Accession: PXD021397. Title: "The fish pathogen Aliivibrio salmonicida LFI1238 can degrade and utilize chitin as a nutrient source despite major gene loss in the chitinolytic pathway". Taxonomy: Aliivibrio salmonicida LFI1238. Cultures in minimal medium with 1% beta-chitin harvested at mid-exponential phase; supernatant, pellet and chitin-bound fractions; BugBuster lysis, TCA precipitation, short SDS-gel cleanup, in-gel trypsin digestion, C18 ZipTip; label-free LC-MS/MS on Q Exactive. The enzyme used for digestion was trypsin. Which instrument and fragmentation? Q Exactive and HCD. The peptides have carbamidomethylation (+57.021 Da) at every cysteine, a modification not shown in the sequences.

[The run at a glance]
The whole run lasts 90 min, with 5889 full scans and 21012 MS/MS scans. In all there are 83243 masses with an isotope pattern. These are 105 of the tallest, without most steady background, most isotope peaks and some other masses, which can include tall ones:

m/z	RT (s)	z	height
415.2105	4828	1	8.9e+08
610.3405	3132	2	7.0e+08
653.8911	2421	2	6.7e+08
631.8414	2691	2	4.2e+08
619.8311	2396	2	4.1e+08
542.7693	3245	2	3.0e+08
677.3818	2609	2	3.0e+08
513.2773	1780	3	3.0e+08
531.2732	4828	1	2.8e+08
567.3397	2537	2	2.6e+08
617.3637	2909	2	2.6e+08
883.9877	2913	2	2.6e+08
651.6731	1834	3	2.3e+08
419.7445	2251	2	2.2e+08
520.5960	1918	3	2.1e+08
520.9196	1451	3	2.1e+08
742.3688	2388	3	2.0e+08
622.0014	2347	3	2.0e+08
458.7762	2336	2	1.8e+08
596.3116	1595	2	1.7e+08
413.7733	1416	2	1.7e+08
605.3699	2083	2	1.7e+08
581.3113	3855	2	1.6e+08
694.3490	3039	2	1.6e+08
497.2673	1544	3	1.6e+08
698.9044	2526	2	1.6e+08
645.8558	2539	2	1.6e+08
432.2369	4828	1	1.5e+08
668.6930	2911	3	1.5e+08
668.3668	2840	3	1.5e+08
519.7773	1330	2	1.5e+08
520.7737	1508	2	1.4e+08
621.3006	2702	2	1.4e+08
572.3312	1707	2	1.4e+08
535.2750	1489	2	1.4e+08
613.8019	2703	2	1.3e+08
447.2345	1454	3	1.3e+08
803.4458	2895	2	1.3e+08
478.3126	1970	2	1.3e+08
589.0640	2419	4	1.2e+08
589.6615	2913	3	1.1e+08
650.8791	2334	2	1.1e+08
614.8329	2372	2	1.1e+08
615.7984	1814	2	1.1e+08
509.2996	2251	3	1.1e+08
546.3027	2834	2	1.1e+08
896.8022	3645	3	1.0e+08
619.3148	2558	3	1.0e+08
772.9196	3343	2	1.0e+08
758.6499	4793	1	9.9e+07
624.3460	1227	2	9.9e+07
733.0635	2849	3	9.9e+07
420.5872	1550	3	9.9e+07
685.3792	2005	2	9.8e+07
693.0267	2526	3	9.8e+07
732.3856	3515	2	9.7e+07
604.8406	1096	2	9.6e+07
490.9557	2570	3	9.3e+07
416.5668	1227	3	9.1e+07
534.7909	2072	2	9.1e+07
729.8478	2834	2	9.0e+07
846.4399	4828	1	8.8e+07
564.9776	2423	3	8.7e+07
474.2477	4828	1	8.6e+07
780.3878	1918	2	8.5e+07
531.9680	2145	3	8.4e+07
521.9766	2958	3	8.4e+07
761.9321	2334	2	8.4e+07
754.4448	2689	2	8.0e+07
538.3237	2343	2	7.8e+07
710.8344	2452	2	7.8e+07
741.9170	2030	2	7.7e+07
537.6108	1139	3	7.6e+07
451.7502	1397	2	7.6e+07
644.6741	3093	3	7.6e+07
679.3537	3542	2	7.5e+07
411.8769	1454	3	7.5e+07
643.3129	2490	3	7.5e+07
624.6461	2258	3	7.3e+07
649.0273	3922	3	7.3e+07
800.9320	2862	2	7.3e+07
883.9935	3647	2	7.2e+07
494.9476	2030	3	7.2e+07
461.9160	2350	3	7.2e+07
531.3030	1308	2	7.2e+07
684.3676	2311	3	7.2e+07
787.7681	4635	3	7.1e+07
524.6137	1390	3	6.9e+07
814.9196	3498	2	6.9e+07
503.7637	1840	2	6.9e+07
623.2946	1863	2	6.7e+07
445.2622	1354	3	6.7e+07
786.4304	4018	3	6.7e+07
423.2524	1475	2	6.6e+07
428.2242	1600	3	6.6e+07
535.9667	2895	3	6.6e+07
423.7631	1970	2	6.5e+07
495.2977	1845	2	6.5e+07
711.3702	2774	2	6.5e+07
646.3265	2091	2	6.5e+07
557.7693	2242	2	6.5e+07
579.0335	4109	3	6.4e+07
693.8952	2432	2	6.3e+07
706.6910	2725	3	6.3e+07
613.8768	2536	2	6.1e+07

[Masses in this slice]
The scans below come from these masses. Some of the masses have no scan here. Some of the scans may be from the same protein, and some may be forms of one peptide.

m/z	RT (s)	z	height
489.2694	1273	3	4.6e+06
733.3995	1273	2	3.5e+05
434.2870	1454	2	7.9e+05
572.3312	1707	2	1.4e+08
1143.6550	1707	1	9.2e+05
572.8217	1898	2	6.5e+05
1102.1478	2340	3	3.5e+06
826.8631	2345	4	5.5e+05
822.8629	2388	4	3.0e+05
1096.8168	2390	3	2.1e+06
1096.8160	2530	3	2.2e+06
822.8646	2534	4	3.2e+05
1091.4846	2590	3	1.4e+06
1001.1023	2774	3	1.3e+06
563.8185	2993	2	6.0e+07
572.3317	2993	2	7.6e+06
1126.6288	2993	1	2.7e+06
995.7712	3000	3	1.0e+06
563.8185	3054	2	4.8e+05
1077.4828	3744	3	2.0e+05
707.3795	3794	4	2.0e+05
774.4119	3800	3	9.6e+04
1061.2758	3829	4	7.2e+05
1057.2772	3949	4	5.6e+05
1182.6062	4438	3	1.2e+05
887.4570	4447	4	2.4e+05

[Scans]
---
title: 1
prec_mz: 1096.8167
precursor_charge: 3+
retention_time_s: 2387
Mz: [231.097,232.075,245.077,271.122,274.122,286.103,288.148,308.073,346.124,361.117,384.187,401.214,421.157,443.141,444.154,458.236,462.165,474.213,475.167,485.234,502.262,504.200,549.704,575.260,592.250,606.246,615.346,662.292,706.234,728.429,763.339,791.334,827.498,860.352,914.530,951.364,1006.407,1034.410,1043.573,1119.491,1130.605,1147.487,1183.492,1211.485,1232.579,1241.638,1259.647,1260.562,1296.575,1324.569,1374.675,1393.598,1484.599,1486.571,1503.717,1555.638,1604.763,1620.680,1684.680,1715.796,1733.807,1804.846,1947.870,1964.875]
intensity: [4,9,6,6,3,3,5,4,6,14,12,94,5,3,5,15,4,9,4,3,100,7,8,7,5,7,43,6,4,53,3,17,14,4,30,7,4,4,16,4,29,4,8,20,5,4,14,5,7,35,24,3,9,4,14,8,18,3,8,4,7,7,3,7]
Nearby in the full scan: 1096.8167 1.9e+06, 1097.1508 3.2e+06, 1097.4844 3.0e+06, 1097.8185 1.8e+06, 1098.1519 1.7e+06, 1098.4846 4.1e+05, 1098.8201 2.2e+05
Sequence: MRGETSECM(ox)LLCAETEDESESVLLTPER
How sure: very high
From: tRNA-binding protein (VSAL_II1003, B6ESR2)
Labelled peaks: 231.097 [internal-ET], 232.075 [internal-CA], 245.077 [internal-ED], 271.122 [b(2)-NH3], 274.122 [internal-LC], 288.148 [b(2)], 308.073 [internal-CM(ox)], 346.124 [internal-TED], 361.117 [internal-CAE], 384.187 [y(3)-NH3], 401.214 [y(3)], 421.157 [internal-CM(ox)L], 462.165 [internal-CAET], 474.213 [b(4)], 475.167 [internal-ETED], 485.234 [y(4)-NH3], 502.262 [y(4)], 549.704 [b(9)++], 575.260 [b(5)], 606.246 [b(10)++], 615.346 [y(5)], 662.292 [b(6)], 728.429 [y(6)], 763.339 [a(7)], 791.334 [b(7)], 827.498 [y(7)], 914.530 [y(8)], 951.364 [b(8)], 1043.573 [y(9)], 1130.605 [y(10)], 1147.487 [b(10)-CH4SO], 1183.492 [a(10)], 1211.485 [b(10)], 1241.638 [y(11)-H2O], 1259.647 [y(11)], 1260.562 [b(11)-CH4SO], 1296.575 [a(11)], 1324.569 [b(11)], 1374.675 [y(12)], 1484.599 [b(12)], 1503.717 [y(13)], 1555.638 [b(13)], 1604.763 [y(14)], 1620.680 [b(14)-CH4SO], 1684.680 [b(14)], 1715.796 [y(15)-H2O], 1733.807 [y(15)], 1804.846 [y(16)], 1964.875 [y(17)]

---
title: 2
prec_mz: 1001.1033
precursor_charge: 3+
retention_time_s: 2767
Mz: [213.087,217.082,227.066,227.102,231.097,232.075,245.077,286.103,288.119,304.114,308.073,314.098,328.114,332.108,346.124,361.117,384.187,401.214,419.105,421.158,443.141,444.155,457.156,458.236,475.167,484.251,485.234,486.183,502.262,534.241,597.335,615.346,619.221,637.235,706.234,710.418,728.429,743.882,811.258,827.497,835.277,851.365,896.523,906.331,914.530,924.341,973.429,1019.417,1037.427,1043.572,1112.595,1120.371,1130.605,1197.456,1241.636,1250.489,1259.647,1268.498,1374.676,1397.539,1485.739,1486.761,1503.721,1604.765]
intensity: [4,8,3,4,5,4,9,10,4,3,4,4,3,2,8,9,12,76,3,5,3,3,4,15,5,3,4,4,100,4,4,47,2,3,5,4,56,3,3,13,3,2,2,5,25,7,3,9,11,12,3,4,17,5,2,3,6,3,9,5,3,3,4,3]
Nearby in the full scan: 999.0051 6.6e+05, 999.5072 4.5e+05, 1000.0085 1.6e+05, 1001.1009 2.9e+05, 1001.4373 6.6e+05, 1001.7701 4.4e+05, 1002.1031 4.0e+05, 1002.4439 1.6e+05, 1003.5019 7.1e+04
Relative to scan 1, this peptide measures about 287.14 Da lighter. Recurring here: scan 1's y(7), y(8), y(9), y(10), y(11), y(12), y(13) and y(14). Shifted by that mass: scan 1's b(5) to 288.119 (b(3) here), b(10) to 924.341 (b(8) here), b(11) to 1037.427 (b(9) here), b(12) to 1197.456 (b(10) here), b(13) to 1268.498 (b(11) here).
Sequence: GETSECM(ox)LLCAETEDESESVLLTPER
How sure: very high
From: tRNA-binding protein (VSAL_II1003, B6ESR2)
Labelled peaks: 213.087 [internal-ET-H2O], 217.082 [internal-SE], 227.066 [internal-ED-H2O], 227.102 [internal-PE], 231.097 [internal-ET], 232.075 [internal-CA], 245.077 [internal-ED], 286.103 [internal-SES-H2O], 288.119 [b(3)], 304.114 [internal-SES], 308.073 [internal-CM(ox)], 314.098 [internal-DES-H2O], 328.114 [internal-TED-H2O], 332.108 [internal-DES], 346.124 [internal-TED], 361.117 [internal-CAE], 384.187 [y(3)-NH3], 401.214 [y(3)], 421.158 [internal-CM(ox)L], 475.167 [internal-ETED], 484.251 [y(4)-H2O], 485.234 [y(4)-NH3], 486.183 [b(5)-H2O], 502.262 [y(4)], 534.241 [internal-CM(ox)LL], 597.335 [y(5)-H2O], 615.346 [y(5)], 710.418 [y(6)-H2O], 728.429 [y(6)], 811.258 [b(7)], 827.497 [y(7)], 896.523 [y(8)-H2O], 906.331 [b(8)-H2O], 914.530 [y(8)], 924.341 [b(8)], 973.429 [b(9)-CH4SO], 1019.417 [b(9)-H2O], 1037.427 [b(9)], 1043.572 [y(9)], 1112.595 [y(10)-H2O], 1130.605 [y(10)], 1197.456 [b(10)], 1241.636 [y(11)-H2O], 1250.489 [b(11)-H2O], 1259.647 [y(11)], 1268.498 [b(11)], 1374.676 [y(12)], 1397.539 [b(12)], 1503.721 [y(13)], 1604.765 [y(14)]

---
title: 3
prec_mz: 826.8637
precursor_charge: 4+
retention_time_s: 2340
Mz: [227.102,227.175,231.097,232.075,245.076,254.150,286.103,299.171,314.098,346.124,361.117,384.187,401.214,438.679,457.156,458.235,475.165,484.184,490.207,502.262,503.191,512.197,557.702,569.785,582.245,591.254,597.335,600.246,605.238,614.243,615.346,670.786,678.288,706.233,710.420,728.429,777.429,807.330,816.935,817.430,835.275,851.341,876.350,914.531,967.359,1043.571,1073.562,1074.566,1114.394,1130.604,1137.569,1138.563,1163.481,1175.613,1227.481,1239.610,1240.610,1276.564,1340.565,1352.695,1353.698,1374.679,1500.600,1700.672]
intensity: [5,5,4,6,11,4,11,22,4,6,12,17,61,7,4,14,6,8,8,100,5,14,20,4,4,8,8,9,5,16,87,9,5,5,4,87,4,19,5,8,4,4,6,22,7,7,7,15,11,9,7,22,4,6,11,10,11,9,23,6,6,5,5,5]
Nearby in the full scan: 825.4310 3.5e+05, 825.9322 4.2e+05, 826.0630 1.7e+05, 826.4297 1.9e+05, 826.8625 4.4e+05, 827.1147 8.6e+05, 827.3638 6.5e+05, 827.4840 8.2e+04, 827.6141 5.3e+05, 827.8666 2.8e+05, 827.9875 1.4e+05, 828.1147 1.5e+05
Against scan 1, this peptide measures about 16.00 Da heavier. Shared peaks include scan 1's y(3), y(4), y(5), y(6), y(8), y(9), y(10) and y(12). Moved by the same mass: scan 1's b(4) to 490.207, b(5) to 591.254, b(6) to 678.288, b(7) to 807.330, b(8) to 967.359.
Sequence: M(ox)RGETSECM(ox)LLCAETEDESESVLLTPER
How sure: very high
From: tRNA-binding protein (VSAL_II1003, B6ESR2)
Labelled peaks: 227.102 [internal-PE], 227.175 [internal-LL], 231.097 [internal-ET], 232.075 [internal-CA], 245.076 [internal-ED], 299.171 [y(5)-H2O++], 346.124 [internal-TED], 361.117 [internal-CAE], 384.187 [y(3)-NH3], 401.214 [y(3)], 475.165 [internal-ETED], 484.184 [b(8)++], 490.207 [b(4)], 502.262 [y(4)], 557.702 [b(9)++], 591.254 [b(5)], 597.335 [y(5)-H2O], 605.238 [b(10)-H2O++], 614.243 [b(10)++], 615.346 [y(5)], 670.786 [b(11)++], 678.288 [b(6)], 710.420 [y(6)-H2O], 728.429 [y(6)], 807.330 [b(7)], 914.531 [y(8)], 967.359 [b(8)], 1043.571 [y(9)], 1114.394 [b(9)], 1130.604 [y(10)], 1163.481 [b(10)-CH4SO], 1227.481 [b(10)], 1276.564 [b(11)-CH4SO], 1340.565 [b(11)], 1374.679 [y(12)], 1500.600 [b(12)], 1700.672 [b(14)]

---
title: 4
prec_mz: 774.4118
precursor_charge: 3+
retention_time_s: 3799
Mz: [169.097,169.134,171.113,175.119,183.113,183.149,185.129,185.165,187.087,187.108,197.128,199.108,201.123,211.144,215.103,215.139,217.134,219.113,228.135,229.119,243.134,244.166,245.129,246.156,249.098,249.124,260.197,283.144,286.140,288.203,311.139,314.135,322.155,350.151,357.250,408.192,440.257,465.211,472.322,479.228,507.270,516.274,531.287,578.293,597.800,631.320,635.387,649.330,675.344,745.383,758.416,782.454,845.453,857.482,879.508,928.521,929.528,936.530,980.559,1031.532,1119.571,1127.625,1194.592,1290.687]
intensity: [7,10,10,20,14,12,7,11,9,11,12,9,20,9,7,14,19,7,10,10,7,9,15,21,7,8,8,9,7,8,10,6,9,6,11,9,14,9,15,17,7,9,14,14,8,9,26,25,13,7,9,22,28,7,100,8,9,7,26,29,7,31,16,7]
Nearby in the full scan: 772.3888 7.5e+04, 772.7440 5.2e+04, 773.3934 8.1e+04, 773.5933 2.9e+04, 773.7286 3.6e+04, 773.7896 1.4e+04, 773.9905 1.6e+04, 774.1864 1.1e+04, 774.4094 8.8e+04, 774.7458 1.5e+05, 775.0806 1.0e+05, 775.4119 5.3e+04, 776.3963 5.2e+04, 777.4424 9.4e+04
Sequence: TPEHIAPVWYFTPFYAILR
How sure: very high
From: Cytochrome b (petB, B6ELJ2)
Labelled peaks: 169.097 [internal-AP], 169.134 [internal-PV-CO], 171.113 [a(2)], 175.119 [y(1)], 185.129 [internal-IA], 197.128 [internal-PV], 199.108 [b(2)], 217.134 [internal-PF-CO], 245.129 [internal-PF], 249.124 [internal-FT], 283.144 [internal-YF-CO], 288.203 [y(2)], 311.139 [internal-YF], 322.155 [internal-WY-CO], 350.151 [internal-WY], 408.192 [internal-PFY], 440.257 [y(7)++], 465.211 [b(4)], 472.322 [y(4)], 479.228 [internal-PFYA], 516.274 [b(9)++], 578.293 [b(5)], 597.800 [b(10)++], 631.320 [b(6)-H2O], 635.387 [y(5)], 649.330 [b(6)], 782.454 [y(6)], 845.453 [b(8)], 879.508 [y(7)], 980.559 [y(8)], 1031.532 [b(9)], 1127.625 [y(9)], 1194.592 [b(10)], 1290.687 [y(10)]

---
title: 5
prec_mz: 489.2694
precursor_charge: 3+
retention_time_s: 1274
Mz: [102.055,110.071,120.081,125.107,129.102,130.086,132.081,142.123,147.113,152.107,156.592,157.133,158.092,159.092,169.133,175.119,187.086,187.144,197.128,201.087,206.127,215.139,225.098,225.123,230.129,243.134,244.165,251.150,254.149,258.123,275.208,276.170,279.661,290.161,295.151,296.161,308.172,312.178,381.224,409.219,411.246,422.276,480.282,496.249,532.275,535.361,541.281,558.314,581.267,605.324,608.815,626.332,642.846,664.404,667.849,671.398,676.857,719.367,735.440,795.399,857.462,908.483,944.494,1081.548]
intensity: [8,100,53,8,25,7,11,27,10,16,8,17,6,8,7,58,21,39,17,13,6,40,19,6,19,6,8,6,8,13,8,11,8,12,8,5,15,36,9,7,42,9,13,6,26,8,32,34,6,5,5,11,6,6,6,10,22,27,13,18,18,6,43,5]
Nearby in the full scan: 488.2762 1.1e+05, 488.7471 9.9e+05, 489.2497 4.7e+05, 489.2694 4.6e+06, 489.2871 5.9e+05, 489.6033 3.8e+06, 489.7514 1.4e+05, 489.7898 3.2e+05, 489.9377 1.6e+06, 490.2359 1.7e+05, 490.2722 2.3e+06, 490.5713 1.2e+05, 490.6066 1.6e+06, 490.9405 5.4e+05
Sequence: LTGLHSGELFVHR
How sure: very high
From: Carbonic anhydrase (can, B6ELE8)
Labelled peaks: 102.055 [Imm-E], 110.071 [Imm-H], 120.081 [Imm-F], 156.592 [y(2)++], 158.092 [y(1)-NH3], 175.119 [y(1)], 187.144 [a(2)], 197.128 [b(2)-H2O], 206.127 [y(3)++], 215.139 [b(2)], 225.098 [internal-HS], 225.123 [internal-EL-H2O], 243.134 [internal-EL], 244.165 [a(3)], 251.150 [internal-LH], 254.149 [b(3)-H2O], 279.661 [y(4)++], 295.151 [y(2)-NH3], 308.172 [internal-GLH], 312.178 [y(2)], 409.219 [internal-TGLH], 411.246 [y(3)], 532.275 [y(9)-H2O++], 541.281 [y(9)++], 558.314 [y(4)], 626.332 [y(11)++], 667.849 [y(12)-H2O++], 671.398 [y(5)], 676.857 [y(12)++], 795.399 [b(8)], 857.462 [y(7)], 908.483 [b(9)], 944.494 [y(8)], 1081.548 [y(9)]

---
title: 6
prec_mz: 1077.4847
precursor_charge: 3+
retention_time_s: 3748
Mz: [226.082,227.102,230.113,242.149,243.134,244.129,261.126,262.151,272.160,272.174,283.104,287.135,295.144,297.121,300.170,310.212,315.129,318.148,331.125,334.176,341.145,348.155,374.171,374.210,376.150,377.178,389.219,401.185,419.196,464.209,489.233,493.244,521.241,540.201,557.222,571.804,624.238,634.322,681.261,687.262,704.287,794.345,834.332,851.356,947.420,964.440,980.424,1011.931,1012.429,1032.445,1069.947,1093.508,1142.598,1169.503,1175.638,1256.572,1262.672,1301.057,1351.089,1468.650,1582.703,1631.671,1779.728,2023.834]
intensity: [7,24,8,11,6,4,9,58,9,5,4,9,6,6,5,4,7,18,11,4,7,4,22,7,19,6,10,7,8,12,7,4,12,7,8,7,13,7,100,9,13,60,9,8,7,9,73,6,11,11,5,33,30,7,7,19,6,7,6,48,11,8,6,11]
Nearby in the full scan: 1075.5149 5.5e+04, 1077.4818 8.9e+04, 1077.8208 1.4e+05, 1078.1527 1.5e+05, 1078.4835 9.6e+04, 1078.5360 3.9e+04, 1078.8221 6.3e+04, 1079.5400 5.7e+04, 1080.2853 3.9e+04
Sequence: SENPEFFIQLEEGQNPDYLWIGCSDSR
How sure: very high
From: Carbonic anhydrase (can, B6ELE8)
Labelled peaks: 227.102 [internal-PE], 242.149 [internal-IQ], 243.134 [internal-LE], 262.151 [y(2)], 272.174 [internal-LW-CO], 295.144 [internal-FF], 297.121 [internal-EGQ-H2O], 300.170 [internal-LW], 315.129 [internal-EGQ], 331.125 [b(3)], 341.145 [internal-ENP], 374.171 [internal-PEF], 376.150 [internal-PDY], 377.178 [y(3)], 389.219 [internal-FIQ], 464.209 [y(4)], 489.233 [internal-PDYL], 521.241 [internal-PEFF], 557.222 [b(5)], 624.238 [y(5)], 634.322 [internal-PEFFI], 681.261 [y(6)], 687.262 [b(6)-NH3], 704.287 [b(6)], 794.345 [y(7)], 834.332 [b(7)-NH3], 851.356 [b(7)], 947.420 [b(8)-NH3], 964.440 [b(8)], 980.424 [y(8)], 1093.508 [y(9)], 1256.572 [y(10)], 1468.650 [y(12)], 1582.703 [y(13)]

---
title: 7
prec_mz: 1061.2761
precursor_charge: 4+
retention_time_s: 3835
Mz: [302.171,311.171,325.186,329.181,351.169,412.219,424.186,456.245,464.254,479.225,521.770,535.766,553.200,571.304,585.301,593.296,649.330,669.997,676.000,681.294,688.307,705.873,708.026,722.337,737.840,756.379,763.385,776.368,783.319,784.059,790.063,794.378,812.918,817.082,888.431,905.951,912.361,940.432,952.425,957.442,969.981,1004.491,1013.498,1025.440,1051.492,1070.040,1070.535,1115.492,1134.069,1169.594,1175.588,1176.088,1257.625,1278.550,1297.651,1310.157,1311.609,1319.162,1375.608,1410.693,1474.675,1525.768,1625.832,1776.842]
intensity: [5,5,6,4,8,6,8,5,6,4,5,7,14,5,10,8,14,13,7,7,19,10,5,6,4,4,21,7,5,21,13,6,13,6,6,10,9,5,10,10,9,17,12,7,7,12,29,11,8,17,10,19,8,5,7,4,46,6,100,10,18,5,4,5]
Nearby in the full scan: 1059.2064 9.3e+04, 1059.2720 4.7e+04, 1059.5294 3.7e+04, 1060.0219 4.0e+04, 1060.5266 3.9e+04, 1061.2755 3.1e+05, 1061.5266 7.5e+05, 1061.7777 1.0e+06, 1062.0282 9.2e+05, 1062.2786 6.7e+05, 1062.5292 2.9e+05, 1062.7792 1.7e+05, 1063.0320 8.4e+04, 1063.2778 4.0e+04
Sequence: HDNADKLYIVQIDVGEQSLQTVTSLVPYYTEEELM(ox)GK
How sure: very high
From: tRNA-binding protein (VSAL_II1003, B6ESR2)
Labelled peaks: 302.171 [internal-TVT], 311.171 [internal-QSL-H2O], 329.181 [internal-QSL], 351.169 [y(3)], 424.186 [internal-PYY], 456.245 [internal-VQID], 464.254 [y(4)], 479.225 [b(8)++], 535.766 [b(9)++], 553.200 [b(5)], 585.301 [b(10)++], 593.296 [y(5)], 649.330 [b(11)++], 676.000 [b(18)+++], 681.294 [b(6)], 688.307 [y(11)++], 705.873 [b(12)++], 722.337 [y(6)], 737.840 [y(12)++], 756.379 [b(20)+++], 763.385 [b(13)++], 776.368 [b(7)-H2O], 783.319 [internal-PYYTEE], 790.063 [b(21)+++], 794.378 [b(7)], 812.918 [b(14)++], 888.431 [y(15)++], 905.951 [b(16)++], 952.425 [y(8)], 957.442 [b(8)], 969.981 [b(17)++], 1004.491 [b(18)-H2O++], 1013.498 [b(18)++], 1051.492 [y(9)-CH4SO], 1070.040 [b(19)++], 1070.535 [b(9)], 1115.492 [y(9)], 1134.069 [b(20)++], 1169.594 [b(10)], 1175.588 [b(21)-H2O++], 1176.088 [b(21)-NH3++], 1278.550 [y(10)], 1297.651 [b(11)], 1311.609 [y(11)-CH4SO], 1319.162 [b(24)-H2O++], 1375.608 [y(11)], 1474.675 [y(12)], 1525.768 [b(13)]

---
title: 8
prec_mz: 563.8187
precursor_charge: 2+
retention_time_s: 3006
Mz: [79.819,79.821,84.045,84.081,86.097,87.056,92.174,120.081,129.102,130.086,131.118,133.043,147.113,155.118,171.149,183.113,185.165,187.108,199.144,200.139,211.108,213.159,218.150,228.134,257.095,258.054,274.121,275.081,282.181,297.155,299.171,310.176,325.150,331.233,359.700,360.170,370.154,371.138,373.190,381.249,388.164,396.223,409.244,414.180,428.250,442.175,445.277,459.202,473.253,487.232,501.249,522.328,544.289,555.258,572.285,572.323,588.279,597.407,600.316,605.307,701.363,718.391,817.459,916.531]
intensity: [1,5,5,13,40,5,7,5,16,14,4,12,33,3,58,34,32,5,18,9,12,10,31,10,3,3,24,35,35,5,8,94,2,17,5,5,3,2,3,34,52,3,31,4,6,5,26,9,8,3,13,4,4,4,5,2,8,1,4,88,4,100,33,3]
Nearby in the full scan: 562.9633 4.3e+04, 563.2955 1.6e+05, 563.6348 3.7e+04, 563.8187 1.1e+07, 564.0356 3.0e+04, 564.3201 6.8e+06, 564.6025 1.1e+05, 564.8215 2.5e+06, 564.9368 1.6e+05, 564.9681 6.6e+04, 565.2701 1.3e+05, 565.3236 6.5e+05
Sequence: (pyro)-QVVVLCNLAK
How sure: very high
From: tRNA-binding protein (VSAL_II1003, B6ESR2)
Labelled peaks: 84.045 [a(1)], 84.081 [Imm-K-NH3], 86.097 [Imm-L/I], 87.056 [Imm-N], 129.102 [y(1)-H2O], 130.086 [y(1)-NH3], 133.043 [Imm-C(cam)], 147.113 [y(1)], 171.149 [internal-VV-CO], 183.113 [a(2)], 185.165 [internal-VL-CO], 199.144 [internal-VV], 200.139 [y(2)-H2O], 211.108 [b(2)], 213.159 [internal-VL], 218.150 [y(2)], 228.134 [internal-NL], 274.121 [internal-LC], 275.081 [internal-CN], 282.181 [a(3)], 299.171 [internal-NLA], 310.176 [b(3)], 331.233 [y(3)], 359.700 [y(6)++], 373.190 [internal-VLC], 381.249 [a(4)], 388.164 [internal-LCN], 409.244 [b(4)], 428.250 [y(4)-NH3], 445.277 [y(4)], 459.202 [internal-CNLA], 487.232 [internal-VLCN], 501.249 [internal-LCNL], 522.328 [b(5)], 588.279 [y(5)-NH3], 605.307 [y(5)], 701.363 [y(6)-NH3], 718.391 [y(6)], 817.459 [y(7)], 916.531 [y(8)]

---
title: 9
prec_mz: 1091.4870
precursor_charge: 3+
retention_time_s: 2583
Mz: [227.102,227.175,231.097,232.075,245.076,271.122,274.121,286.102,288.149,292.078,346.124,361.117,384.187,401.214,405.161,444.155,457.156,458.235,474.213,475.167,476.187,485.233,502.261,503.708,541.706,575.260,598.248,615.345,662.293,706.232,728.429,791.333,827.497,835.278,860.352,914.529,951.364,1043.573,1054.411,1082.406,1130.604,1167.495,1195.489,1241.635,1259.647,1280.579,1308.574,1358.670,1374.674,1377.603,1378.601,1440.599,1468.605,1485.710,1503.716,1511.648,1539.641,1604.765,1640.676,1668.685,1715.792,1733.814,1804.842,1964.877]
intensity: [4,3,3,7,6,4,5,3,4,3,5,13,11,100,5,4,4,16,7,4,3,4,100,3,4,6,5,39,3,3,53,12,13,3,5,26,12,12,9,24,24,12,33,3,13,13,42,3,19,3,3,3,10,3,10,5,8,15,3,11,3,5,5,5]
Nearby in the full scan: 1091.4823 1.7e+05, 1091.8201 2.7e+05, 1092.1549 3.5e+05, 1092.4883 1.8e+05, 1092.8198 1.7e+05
Compared with scan 1, this peptide measures about 15.99 Da lighter. Recurring here: that scan's y(10), y(11), y(12), y(13), y(14), y(15), y(16) and y(17). Shifted by that mass, divided by the ion's charge: that scan's b(9)++ to 541.706, b(10) to 1195.489, b(10)++ to 598.248, b(11) to 1308.574, b(12) to 1468.605.
Sequence: MRGETSECMLLCAETEDESESVLLTPER
How sure: very high
From: tRNA-binding protein (VSAL_II1003, B6ESR2)
Labelled peaks: 227.102 [internal-PE], 227.175 [internal-LL], 231.097 [internal-ET], 232.075 [internal-CA], 245.076 [internal-ED], 271.122 [b(2)-NH3], 274.121 [internal-LC], 288.149 [b(2)], 292.078 [internal-CM], 346.124 [internal-TED], 361.117 [internal-CAE], 384.187 [y(3)-NH3], 401.214 [y(3)], 405.161 [internal-CML], 474.213 [b(4)], 475.167 [internal-ETED], 476.187 [b(8)++], 485.233 [y(4)-NH3], 502.261 [y(4)], 541.706 [b(9)++], 575.260 [b(5)], 598.248 [b(10)++], 615.345 [y(5)], 662.293 [b(6)], 728.429 [y(6)], 791.333 [b(7)], 827.497 [y(7)], 914.529 [y(8)], 951.364 [b(8)], 1043.573 [y(9)], 1054.411 [a(9)], 1082.406 [b(9)], 1130.604 [y(10)], 1167.495 [a(10)], 1195.489 [b(10)], 1241.635 [y(11)-H2O], 1259.647 [y(11)], 1280.579 [a(11)], 1308.574 [b(11)], 1374.674 [y(12)], 1468.605 [b(12)], 1485.710 [y(13)-H2O], 1503.716 [y(13)], 1511.648 [a(13)], 1539.641 [b(13)], 1604.765 [y(14)], 1668.685 [b(14)], 1715.792 [y(15)-H2O], 1733.814 [y(15)], 1804.842 [y(16)], 1964.877 [y(17)]

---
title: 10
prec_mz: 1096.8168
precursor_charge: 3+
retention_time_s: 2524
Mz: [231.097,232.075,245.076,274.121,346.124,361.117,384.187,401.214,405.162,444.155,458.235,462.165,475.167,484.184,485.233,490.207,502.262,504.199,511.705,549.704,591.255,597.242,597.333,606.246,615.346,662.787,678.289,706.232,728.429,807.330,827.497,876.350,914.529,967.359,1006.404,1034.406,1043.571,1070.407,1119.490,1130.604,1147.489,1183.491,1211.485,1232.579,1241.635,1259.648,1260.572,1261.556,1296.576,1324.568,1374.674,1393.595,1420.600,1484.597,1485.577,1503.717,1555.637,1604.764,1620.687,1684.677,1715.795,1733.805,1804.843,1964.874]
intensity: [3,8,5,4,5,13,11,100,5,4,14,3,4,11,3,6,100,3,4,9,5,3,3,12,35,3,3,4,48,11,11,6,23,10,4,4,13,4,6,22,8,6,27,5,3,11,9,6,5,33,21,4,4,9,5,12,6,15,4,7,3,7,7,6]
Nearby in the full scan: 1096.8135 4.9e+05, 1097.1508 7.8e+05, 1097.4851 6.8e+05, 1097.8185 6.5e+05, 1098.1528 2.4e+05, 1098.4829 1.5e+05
Same precursor as scan 1, but 2 min later. A modification may sit on another residue here, which would move the fragments between the two sites. Recurring here: that scan's y(10), y(11), y(12), y(13), y(14), y(15), y(16) and y(17).
Sequence: M(ox)RGETSECMLLCAETEDESESVLLTPER
How sure: very high
From: tRNA-binding protein (VSAL_II1003, B6ESR2)
Labelled peaks: 231.097 [internal-ET], 232.075 [internal-CA], 245.076 [internal-ED], 274.121 [internal-LC], 346.124 [internal-TED], 361.117 [internal-CAE], 384.187 [y(3)-NH3], 401.214 [y(3)], 405.162 [internal-CML], 462.165 [internal-CAET], 475.167 [internal-ETED], 484.184 [b(8)++], 485.233 [y(4)-NH3], 490.207 [b(4)], 502.262 [y(4)], 549.704 [b(9)++], 591.255 [b(5)], 597.242 [b(10)-H2O++], 597.333 [y(5)-H2O], 606.246 [b(10)++], 615.346 [y(5)], 662.787 [b(11)++], 678.289 [b(6)], 728.429 [y(6)], 807.330 [b(7)], 827.497 [y(7)], 914.529 [y(8)], 967.359 [b(8)], 1006.404 [b(17)-H2O++], 1034.406 [b(9)-CH4SO], 1043.571 [y(9)], 1130.604 [y(10)], 1147.489 [b(10)-CH4SO], 1183.491 [a(10)], 1211.485 [b(10)], 1241.635 [y(11)-H2O], 1259.648 [y(11)], 1260.572 [b(11)-CH4SO], 1296.576 [a(11)], 1324.568 [b(11)], 1374.674 [y(12)], 1420.600 [b(12)-CH4SO], 1484.597 [b(12)], 1503.717 [y(13)], 1555.637 [b(13)], 1604.764 [y(14)], 1620.687 [b(14)-CH4SO], 1684.677 [b(14)], 1715.795 [y(15)-H2O], 1733.805 [y(15)], 1804.843 [y(16)], 1964.874 [y(17)]

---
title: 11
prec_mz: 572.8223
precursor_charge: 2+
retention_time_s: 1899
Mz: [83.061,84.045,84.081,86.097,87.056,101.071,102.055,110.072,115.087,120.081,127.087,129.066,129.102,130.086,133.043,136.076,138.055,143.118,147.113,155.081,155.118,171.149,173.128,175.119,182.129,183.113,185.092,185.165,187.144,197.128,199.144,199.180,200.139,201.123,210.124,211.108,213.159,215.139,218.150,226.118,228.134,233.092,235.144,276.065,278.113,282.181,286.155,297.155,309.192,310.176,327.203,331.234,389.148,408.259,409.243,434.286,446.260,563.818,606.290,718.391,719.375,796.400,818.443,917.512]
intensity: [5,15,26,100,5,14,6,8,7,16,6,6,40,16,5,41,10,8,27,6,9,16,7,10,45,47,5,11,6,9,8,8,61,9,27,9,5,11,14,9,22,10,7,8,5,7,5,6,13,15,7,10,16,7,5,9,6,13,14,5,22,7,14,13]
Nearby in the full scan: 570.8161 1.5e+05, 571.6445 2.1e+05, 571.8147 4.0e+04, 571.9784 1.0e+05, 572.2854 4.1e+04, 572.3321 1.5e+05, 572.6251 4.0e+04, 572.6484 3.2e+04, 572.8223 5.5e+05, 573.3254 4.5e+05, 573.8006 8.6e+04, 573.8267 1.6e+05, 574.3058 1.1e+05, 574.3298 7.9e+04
Compared with scan 8, this peptide measures about 18.01 Da heavier. The peaks in common include scan 8's y(1), y(2) and y(3).
Sequence: QVVVLCN(deam)LAK
How sure: very high
From: tRNA-binding protein (VSAL_II1003, B6ESR2)
Labelled peaks: 84.045 [Imm-Q-NH3], 84.081 [Imm-K-NH3], 86.097 [Imm-L/I], 101.071 [a(1)], 129.102 [y(1)-H2O], 130.086 [y(1)-NH3], 133.043 [Imm-C(cam)], 147.113 [y(1)], 171.149 [internal-VV-CO], 185.165 [internal-VL-CO], 199.144 [internal-VV], 200.139 [a(2)], 201.123 [y(2)-NH3], 210.124 [b(2)-H2O], 211.108 [b(2)-NH3], 213.159 [internal-VL], 218.150 [y(2)], 228.134 [b(2)], 276.065 [internal-CN(deam)], 309.192 [b(3)-H2O], 310.176 [b(3)-NH3], 327.203 [b(3)], 331.234 [y(3)], 389.148 [internal-LCN(deam)], 408.259 [b(4)-H2O], 409.243 [b(4)-NH3], 446.260 [y(4)], 563.818 [precursor-H2O++], 606.290 [y(5)], 719.375 [y(6)], 796.400 [b(7)-H2O], 818.443 [y(7)], 917.512 [y(8)]

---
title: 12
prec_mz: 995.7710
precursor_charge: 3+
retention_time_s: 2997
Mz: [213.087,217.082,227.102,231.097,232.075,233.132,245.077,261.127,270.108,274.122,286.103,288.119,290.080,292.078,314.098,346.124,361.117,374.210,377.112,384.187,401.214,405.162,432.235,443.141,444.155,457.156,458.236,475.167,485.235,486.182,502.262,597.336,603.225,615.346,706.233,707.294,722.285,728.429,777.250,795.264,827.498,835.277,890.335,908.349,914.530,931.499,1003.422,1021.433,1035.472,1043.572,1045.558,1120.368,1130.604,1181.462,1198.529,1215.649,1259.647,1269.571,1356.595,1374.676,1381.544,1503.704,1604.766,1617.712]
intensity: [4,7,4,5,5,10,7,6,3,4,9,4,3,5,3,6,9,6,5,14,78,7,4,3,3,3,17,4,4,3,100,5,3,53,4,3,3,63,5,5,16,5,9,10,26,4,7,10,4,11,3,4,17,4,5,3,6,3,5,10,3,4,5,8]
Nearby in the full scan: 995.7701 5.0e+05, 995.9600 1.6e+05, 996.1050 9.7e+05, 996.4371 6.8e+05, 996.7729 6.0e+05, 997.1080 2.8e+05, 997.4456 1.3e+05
Compared with scan 2, this peptide measures about 16.00 Da lighter. The peaks in common include scan 2's y(7), y(8), y(9), y(10), y(11), y(12), y(13) and y(14). Moved by the same mass: scan 2's b(7) to 795.264, b(8) to 908.349, b(9) to 1021.433, b(10) to 1181.462, b(12) to 1381.544.
Sequence: GETSECMLLCAETEDESESVLLTPER
How sure: very high
From: tRNA-binding protein (VSAL_II1003, B6ESR2)
Labelled peaks: 213.087 [internal-ET-H2O], 217.082 [internal-SE], 227.102 [internal-PE], 231.097 [internal-ET], 232.075 [internal-CA], 245.077 [internal-ED], 270.108 [b(3)-H2O], 274.122 [internal-LC], 288.119 [b(3)], 290.080 [internal-EC], 292.078 [internal-CM], 346.124 [internal-TED], 361.117 [internal-CAE], 377.112 [internal-SEC], 384.187 [y(3)-NH3], 401.214 [y(3)], 405.162 [internal-CML], 475.167 [internal-ETED], 485.235 [y(4)-NH3], 486.182 [b(5)-H2O], 502.262 [y(4)], 597.336 [y(5)-H2O], 615.346 [y(5)], 728.429 [y(6)], 777.250 [b(7)-H2O], 795.264 [b(7)], 827.498 [y(7)], 890.335 [b(8)-H2O], 908.349 [b(8)], 914.530 [y(8)], 1003.422 [b(9)-H2O], 1021.433 [b(9)], 1043.572 [y(9)], 1130.604 [y(10)], 1181.462 [b(10)], 1259.647 [y(11)], 1374.676 [y(12)], 1381.544 [b(12)], 1503.704 [y(13)], 1604.766 [y(14)]

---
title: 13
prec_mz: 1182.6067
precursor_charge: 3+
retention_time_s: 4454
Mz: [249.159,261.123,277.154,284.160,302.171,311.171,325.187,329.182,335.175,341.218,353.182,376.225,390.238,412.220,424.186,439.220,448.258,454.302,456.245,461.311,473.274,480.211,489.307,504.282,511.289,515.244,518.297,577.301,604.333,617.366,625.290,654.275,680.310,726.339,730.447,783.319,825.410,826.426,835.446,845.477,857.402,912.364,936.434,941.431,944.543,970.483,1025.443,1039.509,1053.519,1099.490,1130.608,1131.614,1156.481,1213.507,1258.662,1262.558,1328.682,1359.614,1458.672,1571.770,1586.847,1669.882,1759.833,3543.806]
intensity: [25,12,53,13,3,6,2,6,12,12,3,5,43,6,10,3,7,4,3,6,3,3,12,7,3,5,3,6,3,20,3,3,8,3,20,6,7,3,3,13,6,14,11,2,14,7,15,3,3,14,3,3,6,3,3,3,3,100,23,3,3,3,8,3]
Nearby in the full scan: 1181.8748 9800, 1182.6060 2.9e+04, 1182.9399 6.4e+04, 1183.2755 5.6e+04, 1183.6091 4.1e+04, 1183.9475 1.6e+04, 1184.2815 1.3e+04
Sequence: LYIVQIDVGEQSLQTVTSLVPYYTEEELMGK
How sure: very high
From: tRNA-binding protein (VSAL_II1003, B6ESR2)
Labelled peaks: 249.159 [a(2)], 261.123 [internal-PY], 277.154 [b(2)], 284.160 [internal-TVT-H2O], 302.171 [internal-TVT], 311.171 [internal-QSL-H2O], 329.182 [internal-QSL], 335.175 [y(3)], 341.218 [internal-IVQ], 376.225 [internal-YIV], 390.238 [b(3)], 424.186 [internal-PYY], 448.258 [y(4)], 454.302 [internal-IVQI], 456.245 [internal-VQID], 461.311 [a(4)], 473.274 [internal-LVPY], 489.307 [b(4)], 504.282 [internal-YIVQ], 577.301 [y(5)], 617.366 [b(5)], 654.275 [internal-PYYTE], 680.310 [y(11)++], 730.447 [b(6)], 783.319 [internal-PYYTEE], 845.477 [b(7)], 936.434 [y(8)], 944.543 [b(8)], 1099.490 [y(9)], 1130.608 [b(10)], 1131.614 [b(10) M+1], 1258.662 [b(11)], 1262.558 [y(10)], 1328.682 [b(12)-NH3], 1359.614 [y(11)], 1458.672 [y(12)], 1571.770 [y(13)], 1586.847 [b(14)], 1669.882 [b(15)-H2O], 1759.833 [y(15)]

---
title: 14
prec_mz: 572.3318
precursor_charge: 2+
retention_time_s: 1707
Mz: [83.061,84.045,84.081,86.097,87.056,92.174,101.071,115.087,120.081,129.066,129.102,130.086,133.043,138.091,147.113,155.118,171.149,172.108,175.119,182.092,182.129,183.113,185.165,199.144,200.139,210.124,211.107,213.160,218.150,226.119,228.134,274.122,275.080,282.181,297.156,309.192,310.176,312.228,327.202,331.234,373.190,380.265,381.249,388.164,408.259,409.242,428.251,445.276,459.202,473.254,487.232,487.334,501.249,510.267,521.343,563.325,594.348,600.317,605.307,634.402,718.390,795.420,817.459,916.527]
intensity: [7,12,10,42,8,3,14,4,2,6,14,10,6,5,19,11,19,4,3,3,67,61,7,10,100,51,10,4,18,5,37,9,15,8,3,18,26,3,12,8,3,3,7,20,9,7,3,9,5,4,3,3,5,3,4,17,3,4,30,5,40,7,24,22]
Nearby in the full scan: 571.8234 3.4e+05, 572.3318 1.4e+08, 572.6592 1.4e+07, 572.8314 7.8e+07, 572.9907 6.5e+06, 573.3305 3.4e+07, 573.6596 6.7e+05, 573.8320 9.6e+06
Compared with scan 11, this peptide measures about 0.98 Da lighter. The peaks in common include scan 11's b(2), b(3), y(1), y(2) and y(3). Shifted by that mass: that scan's y(4) to 445.276, y(5) to 605.307, y(6) to 718.390, y(7) to 817.459, y(8) to 916.527.
Sequence: QVVVLCNLAK
How sure: very high
From: tRNA-binding protein (VSAL_II1003, B6ESR2)
Labelled peaks: 84.045 [Imm-Q-NH3], 84.081 [Imm-K-NH3], 86.097 [Imm-L/I], 87.056 [Imm-N], 101.071 [a(1)], 129.102 [y(1)-H2O], 130.086 [y(1)-NH3], 133.043 [Imm-C(cam)], 147.113 [y(1)], 171.149 [internal-VV-CO], 185.165 [internal-VL-CO], 199.144 [internal-VV], 200.139 [a(2)], 210.124 [b(2)-H2O], 211.107 [b(2)-NH3], 213.160 [internal-VL], 218.150 [y(2)], 228.134 [b(2)], 274.122 [internal-LC], 275.080 [internal-CN], 309.192 [b(3)-H2O], 310.176 [b(3)-NH3], 312.228 [internal-VVL], 327.202 [b(3)], 331.234 [y(3)], 373.190 [internal-VLC], 388.164 [internal-LCN], 408.259 [b(4)-H2O], 409.242 [b(4)-NH3], 428.251 [y(4)-NH3], 445.276 [y(4)], 459.202 [internal-CNLA], 487.232 [internal-VLCN], 501.249 [internal-LCNL], 521.343 [b(5)-H2O], 563.325 [precursor-H2O++], 605.307 [y(5)], 718.390 [y(6)], 795.420 [b(7)-H2O], 817.459 [y(7)], 916.527 [y(8)]

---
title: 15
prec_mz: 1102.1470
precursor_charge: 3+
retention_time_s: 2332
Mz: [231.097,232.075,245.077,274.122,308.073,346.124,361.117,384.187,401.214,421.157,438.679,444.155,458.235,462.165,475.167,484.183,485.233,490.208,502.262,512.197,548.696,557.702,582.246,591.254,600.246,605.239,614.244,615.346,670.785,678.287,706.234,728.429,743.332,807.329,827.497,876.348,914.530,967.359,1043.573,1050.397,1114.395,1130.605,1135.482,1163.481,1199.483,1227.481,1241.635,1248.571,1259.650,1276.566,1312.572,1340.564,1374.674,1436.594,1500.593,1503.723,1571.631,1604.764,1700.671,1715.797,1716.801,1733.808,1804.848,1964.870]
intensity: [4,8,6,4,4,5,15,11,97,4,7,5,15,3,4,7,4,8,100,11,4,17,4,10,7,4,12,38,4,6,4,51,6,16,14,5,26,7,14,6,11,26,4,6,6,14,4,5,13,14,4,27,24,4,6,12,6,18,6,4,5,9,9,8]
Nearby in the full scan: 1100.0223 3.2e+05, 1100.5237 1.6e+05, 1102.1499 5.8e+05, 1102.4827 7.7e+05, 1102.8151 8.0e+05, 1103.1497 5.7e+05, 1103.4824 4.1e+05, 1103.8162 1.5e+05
The same neutral mass as scan 3, in a different charge state and at about the same time. Shared peaks include that scan's y(3), y(4), y(5), y(6), y(8), y(9), y(10) and y(12).
Sequence: M(ox)RGETSECM(ox)LLCAETEDESESVLLTPER
How sure: very high
From: tRNA-binding protein (VSAL_II1003, B6ESR2)
Labelled peaks: 231.097 [internal-ET], 232.075 [internal-CA], 245.077 [internal-ED], 274.122 [internal-LC], 308.073 [internal-CM(ox)], 346.124 [internal-TED], 361.117 [internal-CAE], 384.187 [y(3)-NH3], 401.214 [y(3)], 421.157 [internal-CM(ox)L], 462.165 [internal-CAET], 475.167 [internal-ETED], 484.183 [b(8)++], 485.233 [y(4)-NH3], 490.208 [b(4)], 502.262 [y(4)], 548.696 [b(9)-H2O++], 557.702 [b(9)++], 591.254 [b(5)], 605.239 [b(10)-H2O++], 614.244 [b(10)++], 615.346 [y(5)], 670.785 [b(11)++], 678.287 [b(6)], 728.429 [y(6)], 743.332 [b(7)-CH4SO], 807.329 [b(7)], 827.497 [y(7)], 914.530 [y(8)], 967.359 [b(8)], 1043.573 [y(9)], 1050.397 [b(9)-CH4SO], 1114.395 [b(9)], 1130.605 [y(10)], 1163.481 [b(10)-CH4SO], 1199.483 [a(10)], 1227.481 [b(10)], 1241.635 [y(11)-H2O], 1259.650 [y(11)], 1276.566 [b(11)-CH4SO], 1312.572 [a(11)], 1340.564 [b(11)], 1374.674 [y(12)], 1436.594 [b(12)-CH4SO], 1500.593 [b(12)], 1503.723 [y(13)], 1571.631 [b(13)], 1604.764 [y(14)], 1700.671 [b(14)], 1715.797 [y(15)-H2O], 1716.801 [y(15)-H2O M+1], 1733.808 [y(15)], 1804.848 [y(16)], 1964.870 [y(17)]

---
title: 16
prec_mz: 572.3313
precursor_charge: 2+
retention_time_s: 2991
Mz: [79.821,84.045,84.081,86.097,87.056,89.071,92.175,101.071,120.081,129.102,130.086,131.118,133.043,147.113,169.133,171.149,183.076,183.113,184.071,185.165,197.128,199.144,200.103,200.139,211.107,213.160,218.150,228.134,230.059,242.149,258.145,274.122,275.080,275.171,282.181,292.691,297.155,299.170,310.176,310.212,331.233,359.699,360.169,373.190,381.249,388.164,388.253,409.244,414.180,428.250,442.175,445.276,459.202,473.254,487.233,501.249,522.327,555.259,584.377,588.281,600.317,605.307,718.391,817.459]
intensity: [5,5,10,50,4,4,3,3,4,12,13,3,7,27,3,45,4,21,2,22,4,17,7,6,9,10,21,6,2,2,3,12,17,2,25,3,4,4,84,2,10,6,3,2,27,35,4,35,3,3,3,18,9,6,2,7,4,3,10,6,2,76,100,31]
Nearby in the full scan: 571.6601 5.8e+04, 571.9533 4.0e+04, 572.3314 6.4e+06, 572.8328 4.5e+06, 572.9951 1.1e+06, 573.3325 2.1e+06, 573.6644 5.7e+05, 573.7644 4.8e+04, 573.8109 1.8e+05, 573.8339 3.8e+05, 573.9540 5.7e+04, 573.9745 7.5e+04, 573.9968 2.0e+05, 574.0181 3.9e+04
The same precursor as scan 14, but 21 min later. Shared peaks include that scan's b(2), y(1), y(2), y(3), y(4), y(5), y(6) and y(7).
Sequence: QVVVLCNLAK
How sure: very high
From: tRNA-binding protein (VSAL_II1003, B6ESR2)
Labelled peaks: 84.045 [Imm-Q-NH3], 84.081 [Imm-K-NH3], 86.097 [Imm-L/I], 87.056 [Imm-N], 101.071 [a(1)], 129.102 [y(1)-H2O], 130.086 [y(1)-NH3], 133.043 [Imm-C(cam)], 147.113 [y(1)], 171.149 [internal-VV-CO], 185.165 [internal-VL-CO], 199.144 [internal-VV], 200.139 [a(2)], 211.107 [b(2)-NH3], 213.160 [internal-VL], 218.150 [y(2)], 228.134 [b(2)], 274.122 [internal-LC], 275.080 [internal-CN], 299.170 [internal-NLA], 310.176 [b(3)-NH3], 331.233 [y(3)], 359.699 [y(6)++], 373.190 [internal-VLC], 388.164 [internal-LCN], 409.244 [b(4)-NH3], 428.250 [y(4)-NH3], 445.276 [y(4)], 459.202 [internal-CNLA], 487.233 [internal-VLCN], 501.249 [internal-LCNL], 522.327 [b(5)-NH3], 588.281 [y(5)-NH3], 605.307 [y(5)], 718.391 [y(6)], 817.459 [y(7)]

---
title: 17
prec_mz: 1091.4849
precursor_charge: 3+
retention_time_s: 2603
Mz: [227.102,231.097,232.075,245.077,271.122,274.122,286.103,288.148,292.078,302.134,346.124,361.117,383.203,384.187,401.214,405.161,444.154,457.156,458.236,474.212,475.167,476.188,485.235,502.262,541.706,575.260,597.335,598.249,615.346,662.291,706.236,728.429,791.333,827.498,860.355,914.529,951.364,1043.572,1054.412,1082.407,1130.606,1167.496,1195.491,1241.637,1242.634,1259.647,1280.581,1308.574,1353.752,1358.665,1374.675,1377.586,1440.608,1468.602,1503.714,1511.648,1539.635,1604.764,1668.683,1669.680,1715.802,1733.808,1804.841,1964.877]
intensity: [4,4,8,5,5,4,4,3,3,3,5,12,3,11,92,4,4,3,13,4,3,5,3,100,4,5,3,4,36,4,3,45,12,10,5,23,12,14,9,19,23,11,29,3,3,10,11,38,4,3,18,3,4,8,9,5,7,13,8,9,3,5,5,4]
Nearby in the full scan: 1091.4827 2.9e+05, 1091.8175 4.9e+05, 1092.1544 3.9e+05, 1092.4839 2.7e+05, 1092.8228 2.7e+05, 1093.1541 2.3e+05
Same precursor as scan 9 and at about the same time. Shared peaks include that scan's y(10), y(11), y(12), y(13), y(14), y(15), y(16) and y(17).
Sequence: MRGETSECMLLCAETEDESESVLLTPER
How sure: very high
From: tRNA-binding protein (VSAL_II1003, B6ESR2)
Labelled peaks: 227.102 [internal-PE], 231.097 [internal-ET], 232.075 [internal-CA], 245.077 [internal-ED], 271.122 [b(2)-NH3], 274.122 [internal-LC], 288.148 [b(2)], 292.078 [internal-CM], 302.134 [internal-AET], 346.124 [internal-TED], 361.117 [internal-CAE], 383.203 [y(3)-H2O], 384.187 [y(3)-NH3], 401.214 [y(3)], 405.161 [internal-CML], 474.212 [b(4)], 475.167 [internal-ETED], 476.188 [b(8)++], 485.235 [y(4)-NH3], 502.262 [y(4)], 541.706 [b(9)++], 575.260 [b(5)], 597.335 [y(5)-H2O], 598.249 [b(10)++], 615.346 [y(5)], 662.291 [b(6)], 728.429 [y(6)], 791.333 [b(7)], 827.498 [y(7)], 914.529 [y(8)], 951.364 [b(8)], 1043.572 [y(9)], 1054.412 [a(9)], 1082.407 [b(9)], 1130.606 [y(10)], 1167.496 [a(10)], 1195.491 [b(10)], 1241.637 [y(11)-H2O], 1242.634 [y(11)-H2O M+1], 1259.647 [y(11)], 1280.581 [a(11)], 1308.574 [b(11)], 1374.675 [y(12)], 1377.586 [b(24)-NH3++], 1440.608 [a(12)], 1468.602 [b(12)], 1503.714 [y(13)], 1511.648 [a(13)], 1539.635 [b(13)], 1604.764 [y(14)], 1668.683 [b(14)], 1669.680 [b(14) M+1], 1715.802 [y(15)-H2O], 1733.808 [y(15)], 1804.841 [y(16)], 1964.877 [y(17)]

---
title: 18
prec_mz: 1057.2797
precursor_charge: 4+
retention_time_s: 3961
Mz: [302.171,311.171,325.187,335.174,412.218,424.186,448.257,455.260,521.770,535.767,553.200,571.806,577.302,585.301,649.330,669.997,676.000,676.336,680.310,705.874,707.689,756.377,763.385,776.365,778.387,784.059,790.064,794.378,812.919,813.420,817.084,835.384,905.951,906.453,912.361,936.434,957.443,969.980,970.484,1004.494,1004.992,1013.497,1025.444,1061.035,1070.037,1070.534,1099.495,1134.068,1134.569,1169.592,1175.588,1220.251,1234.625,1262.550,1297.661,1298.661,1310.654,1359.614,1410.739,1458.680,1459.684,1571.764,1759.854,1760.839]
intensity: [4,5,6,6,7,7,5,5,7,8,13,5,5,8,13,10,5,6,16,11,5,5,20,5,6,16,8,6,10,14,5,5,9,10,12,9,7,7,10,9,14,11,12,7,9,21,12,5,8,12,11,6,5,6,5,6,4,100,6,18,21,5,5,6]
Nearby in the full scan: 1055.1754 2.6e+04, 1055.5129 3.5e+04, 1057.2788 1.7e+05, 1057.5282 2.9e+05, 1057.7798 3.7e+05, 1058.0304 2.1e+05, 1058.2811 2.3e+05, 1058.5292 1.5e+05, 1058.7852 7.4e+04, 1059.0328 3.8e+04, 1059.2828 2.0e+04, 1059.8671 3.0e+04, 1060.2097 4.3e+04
Relative to scan 7, the neutral mass is about 15.99 Da lighter. The peaks in common include that scan's b(16)++, b(17)++, b(18)++, b(18)+++, b(19)++, b(20)++, b(20)+++ and b(21)+++. Moved by the same mass: that scan's y(3) to 335.174, y(4) to 448.257, y(5) to 577.302, y(8) to 936.434, y(9) to 1099.495.
Sequence: HDNADKLYIVQIDVGEQSLQTVTSLVPYYTEEELMGK
How sure: very high
From: tRNA-binding protein (VSAL_II1003, B6ESR2)
Labelled peaks: 302.171 [internal-TVT], 335.174 [y(3)], 424.186 [internal-PYY], 448.257 [y(4)], 535.767 [b(9)++], 553.200 [b(5)], 577.302 [y(5)], 585.301 [b(10)++], 649.330 [b(11)++], 676.000 [b(18)+++], 676.336 [b(18)+++ M+1], 680.310 [y(11)++], 705.874 [b(12)++], 756.377 [b(20)+++], 763.385 [b(13)++], 776.365 [b(7)-H2O], 790.064 [b(21)+++], 794.378 [b(7)], 812.919 [b(14)++], 813.420 [b(14)++ M+1], 835.384 [y(7)], 905.951 [b(16)++], 906.453 [b(16)++ M+1], 936.434 [y(8)], 957.443 [b(8)], 969.980 [b(17)++], 970.484 [b(17)++ M+1], 1004.494 [b(18)-H2O++], 1004.992 [b(18)-NH3++], 1013.497 [b(18)++], 1061.035 [b(19)-H2O++], 1070.037 [b(19)++], 1070.534 [b(9)], 1099.495 [y(9)], 1134.068 [b(20)++], 1134.569 [b(20)++ M+1], 1169.592 [b(10)], 1175.588 [b(21)-H2O++], 1262.550 [y(10)], 1297.661 [b(11)], 1298.661 [b(11) M+1], 1359.614 [y(11)], 1410.739 [b(12)], 1458.680 [y(12)], 1459.684 [y(12) M+1], 1571.764 [y(13)], 1759.854 [y(15)]

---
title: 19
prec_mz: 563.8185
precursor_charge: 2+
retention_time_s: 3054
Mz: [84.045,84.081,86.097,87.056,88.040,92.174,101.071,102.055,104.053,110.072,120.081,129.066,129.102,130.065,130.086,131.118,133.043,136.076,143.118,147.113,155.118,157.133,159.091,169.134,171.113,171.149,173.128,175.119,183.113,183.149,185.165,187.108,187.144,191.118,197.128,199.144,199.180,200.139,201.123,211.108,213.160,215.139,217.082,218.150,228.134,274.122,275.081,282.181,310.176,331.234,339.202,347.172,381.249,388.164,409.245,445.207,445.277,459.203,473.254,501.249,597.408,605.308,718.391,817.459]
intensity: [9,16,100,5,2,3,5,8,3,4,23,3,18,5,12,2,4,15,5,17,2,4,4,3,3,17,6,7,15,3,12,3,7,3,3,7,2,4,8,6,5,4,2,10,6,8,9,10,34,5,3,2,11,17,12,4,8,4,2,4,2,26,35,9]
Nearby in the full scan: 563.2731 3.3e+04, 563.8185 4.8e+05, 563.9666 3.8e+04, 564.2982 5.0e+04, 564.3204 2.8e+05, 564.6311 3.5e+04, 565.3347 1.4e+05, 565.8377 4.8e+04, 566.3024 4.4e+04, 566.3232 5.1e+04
Same precursor as scan 8. Recurring here: that scan's b(4), y(1), y(2), y(3), y(4), y(5), y(6) and y(7).
Sequence: (pyro)-QVVVLCNLAK
How sure: very high
From: tRNA-binding protein (VSAL_II1003, B6ESR2)
Labelled peaks: 84.045 [a(1)], 84.081 [Imm-K-NH3], 86.097 [Imm-L/I], 87.056 [Imm-N], 101.071 [Imm-Q], 129.102 [y(1)-H2O], 130.086 [y(1)-NH3], 133.043 [Imm-C(cam)], 147.113 [y(1)], 171.149 [internal-VV-CO], 183.113 [a(2)], 185.165 [internal-VL-CO], 199.144 [internal-VV], 200.139 [y(2)-H2O], 201.123 [y(2)-NH3], 211.108 [b(2)], 213.160 [internal-VL], 218.150 [y(2)], 228.134 [internal-NL], 274.122 [internal-LC], 275.081 [internal-CN], 282.181 [a(3)], 310.176 [b(3)], 331.234 [y(3)], 381.249 [a(4)], 388.164 [internal-LCN], 409.245 [b(4)], 445.277 [y(4)], 459.203 [internal-CNLA], 501.249 [internal-LCNL], 605.308 [y(5)], 718.391 [y(6)], 817.459 [y(7)]

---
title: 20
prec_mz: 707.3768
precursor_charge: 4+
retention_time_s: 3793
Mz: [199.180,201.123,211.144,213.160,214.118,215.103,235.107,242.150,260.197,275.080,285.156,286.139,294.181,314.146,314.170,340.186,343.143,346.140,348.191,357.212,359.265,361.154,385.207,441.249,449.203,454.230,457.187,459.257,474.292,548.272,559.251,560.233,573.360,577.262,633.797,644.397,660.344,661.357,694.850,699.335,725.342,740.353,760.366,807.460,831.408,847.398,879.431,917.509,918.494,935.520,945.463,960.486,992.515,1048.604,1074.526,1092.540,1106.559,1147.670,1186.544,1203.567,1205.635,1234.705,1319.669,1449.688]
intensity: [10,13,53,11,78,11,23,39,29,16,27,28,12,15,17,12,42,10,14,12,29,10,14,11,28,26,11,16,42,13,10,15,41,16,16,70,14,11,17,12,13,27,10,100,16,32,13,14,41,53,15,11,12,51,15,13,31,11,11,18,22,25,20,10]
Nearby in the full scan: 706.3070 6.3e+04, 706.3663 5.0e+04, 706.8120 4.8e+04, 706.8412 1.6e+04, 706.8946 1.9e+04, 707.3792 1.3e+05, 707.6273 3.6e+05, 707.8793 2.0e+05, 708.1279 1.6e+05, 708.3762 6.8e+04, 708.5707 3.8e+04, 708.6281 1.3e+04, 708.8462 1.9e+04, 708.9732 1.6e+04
Sequence: NVANQVIHTDLNCLSVLQYAVDVLK
How sure: very high
From: Carbonic anhydrase (can, B6ELE8)
Labelled peaks: 201.123 [internal-LS], 213.160 [internal-VI], 214.118 [b(2)], 215.103 [internal-VD], 235.107 [internal-YA], 242.150 [internal-LQ], 260.197 [y(2)], 275.080 [internal-NC], 285.156 [b(3)], 286.139 [internal-AVD], 314.146 [internal-ANQ], 314.170 [internal-VDV], 343.143 [internal-CLS-H2O], 359.265 [y(3)], 361.154 [internal-CLS], 385.207 [internal-AVDV], 449.203 [internal-YAVD], 459.257 [y(8)-H2O++], 474.292 [y(4)], 573.360 [y(5)], 644.397 [y(6)], 660.344 [b(12)++], 740.353 [b(13)++], 807.460 [y(7)], 831.408 [b(15)-H2O++], 917.509 [y(8)-H2O], 918.494 [y(8)-NH3], 935.520 [y(8)], 960.486 [b(9)-NH3], 1048.604 [y(9)], 1074.526 [b(10)-H2O], 1092.540 [b(10)], 1147.670 [y(10)], 1205.635 [b(11)], 1234.705 [y(11)], 1319.669 [b(12)]

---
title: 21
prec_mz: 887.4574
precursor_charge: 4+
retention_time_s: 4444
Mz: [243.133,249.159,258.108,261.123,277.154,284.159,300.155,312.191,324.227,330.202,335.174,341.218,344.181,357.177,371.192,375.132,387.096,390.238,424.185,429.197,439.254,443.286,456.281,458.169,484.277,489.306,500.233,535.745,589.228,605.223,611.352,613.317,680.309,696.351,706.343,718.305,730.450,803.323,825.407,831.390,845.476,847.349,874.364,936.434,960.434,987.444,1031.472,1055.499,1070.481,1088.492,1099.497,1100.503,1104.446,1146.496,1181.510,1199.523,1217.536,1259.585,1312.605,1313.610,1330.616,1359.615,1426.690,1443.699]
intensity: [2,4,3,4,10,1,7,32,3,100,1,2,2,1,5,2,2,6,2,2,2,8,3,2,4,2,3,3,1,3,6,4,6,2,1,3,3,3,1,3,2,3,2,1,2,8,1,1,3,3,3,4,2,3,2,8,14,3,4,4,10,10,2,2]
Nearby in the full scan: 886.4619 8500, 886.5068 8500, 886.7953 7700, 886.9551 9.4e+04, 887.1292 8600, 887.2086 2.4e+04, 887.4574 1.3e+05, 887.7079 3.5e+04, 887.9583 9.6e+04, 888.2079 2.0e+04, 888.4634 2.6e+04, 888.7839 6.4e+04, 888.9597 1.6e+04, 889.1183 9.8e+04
Sequence: LYIVQIDVGEQSLQTVTSLVPYYTEEELMGK selected as M+1
How sure: high
From: tRNA-binding protein (VSAL_II1003, B6ESR2)
Labelled peaks: 249.159 [a(2)], 277.154 [b(2)], 335.174 [y(3)], 390.238 [b(3)], 489.306 [b(4)], 680.309 [y(11)++], 706.343 [y(6)], 730.450 [b(6)], 845.476 [b(7)], 936.434 [y(8)], 1099.497 [y(9)], 1100.503 [y(9) M+1], 1359.615 [y(11)]

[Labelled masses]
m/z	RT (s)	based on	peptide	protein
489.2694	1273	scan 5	LTGLHSGELFVHR	can
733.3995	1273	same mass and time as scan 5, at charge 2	LTGLHSGELFVHR	can
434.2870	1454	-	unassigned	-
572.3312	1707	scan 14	QVVVLCNLAK	tRNA-binding protein (B6ESR2)
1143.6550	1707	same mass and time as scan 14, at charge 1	QVVVLCNLAK	tRNA-binding protein (B6ESR2)
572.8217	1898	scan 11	QVVVLCN(deam)LAK	tRNA-binding protein (B6ESR2)
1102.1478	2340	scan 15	M(ox)RGETSECM(ox)LLCAETEDESESVLLTPER	tRNA-binding protein (B6ESR2)
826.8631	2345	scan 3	M(ox)RGETSECM(ox)LLCAETEDESESVLLTPER	tRNA-binding protein (B6ESR2)
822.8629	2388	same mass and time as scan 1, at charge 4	MRGETSECM(ox)LLCAETEDESESVLLTPER	tRNA-binding protein (B6ESR2)
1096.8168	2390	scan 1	MRGETSECM(ox)LLCAETEDESESVLLTPER	tRNA-binding protein (B6ESR2)
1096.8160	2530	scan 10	M(ox)RGETSECMLLCAETEDESESVLLTPER	tRNA-binding protein (B6ESR2)
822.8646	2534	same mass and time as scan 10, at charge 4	M(ox)RGETSECMLLCAETEDESESVLLTPER	tRNA-binding protein (B6ESR2)
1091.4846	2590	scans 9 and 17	MRGETSECMLLCAETEDESESVLLTPER	tRNA-binding protein (B6ESR2)
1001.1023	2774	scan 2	GETSECM(ox)LLCAETEDESESVLLTPER	tRNA-binding protein (B6ESR2)
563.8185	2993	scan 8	(pyro)-QVVVLCNLAK	tRNA-binding protein (B6ESR2)
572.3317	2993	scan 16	QVVVLCNLAK	tRNA-binding protein (B6ESR2)
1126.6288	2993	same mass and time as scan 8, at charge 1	(pyro)-QVVVLCNLAK	tRNA-binding protein (B6ESR2)
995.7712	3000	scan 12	GETSECMLLCAETEDESESVLLTPER	tRNA-binding protein (B6ESR2)
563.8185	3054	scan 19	(pyro)-QVVVLCNLAK	tRNA-binding protein (B6ESR2)
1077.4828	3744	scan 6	SENPEFFIQLEEGQNPDYLWIGCSDSR	can
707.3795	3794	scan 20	NVANQVIHTDLNCLSVLQYAVDVLK	can
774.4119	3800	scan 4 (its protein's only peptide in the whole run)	TPEHIAPVWYFTPFYAILR	petB (rests on one peptide)
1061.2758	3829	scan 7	HDNADKLYIVQIDVGEQSLQTVTSLVPYYTEEELM(ox)GK	tRNA-binding protein (B6ESR2)
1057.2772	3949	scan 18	HDNADKLYIVQIDVGEQSLQTVTSLVPYYTEEELMGK	tRNA-binding protein (B6ESR2)
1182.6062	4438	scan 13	LYIVQIDVGEQSLQTVTSLVPYYTEEELMGK	tRNA-binding protein (B6ESR2)
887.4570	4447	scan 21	LYIVQIDVGEQSLQTVTSLVPYYTEEELMGK selected as M+1	tRNA-binding protein (B6ESR2)

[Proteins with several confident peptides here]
- Scans 1, 2, 3, 7, 8, 9, 10, 11, 12, 13, 14, 15, 16, 17, 18, 19 and 21: 5 peptides of tRNA-binding protein (VSAL_II1003, B6ESR2). These scans cover residues 25-71 and 74-101 of its 110 residues.
- Scans 5, 6 and 20: 3 peptides of Carbonic anhydrase (can, B6ELE8). These scans cover residues 20-46 and 52-89 of its 219 residues.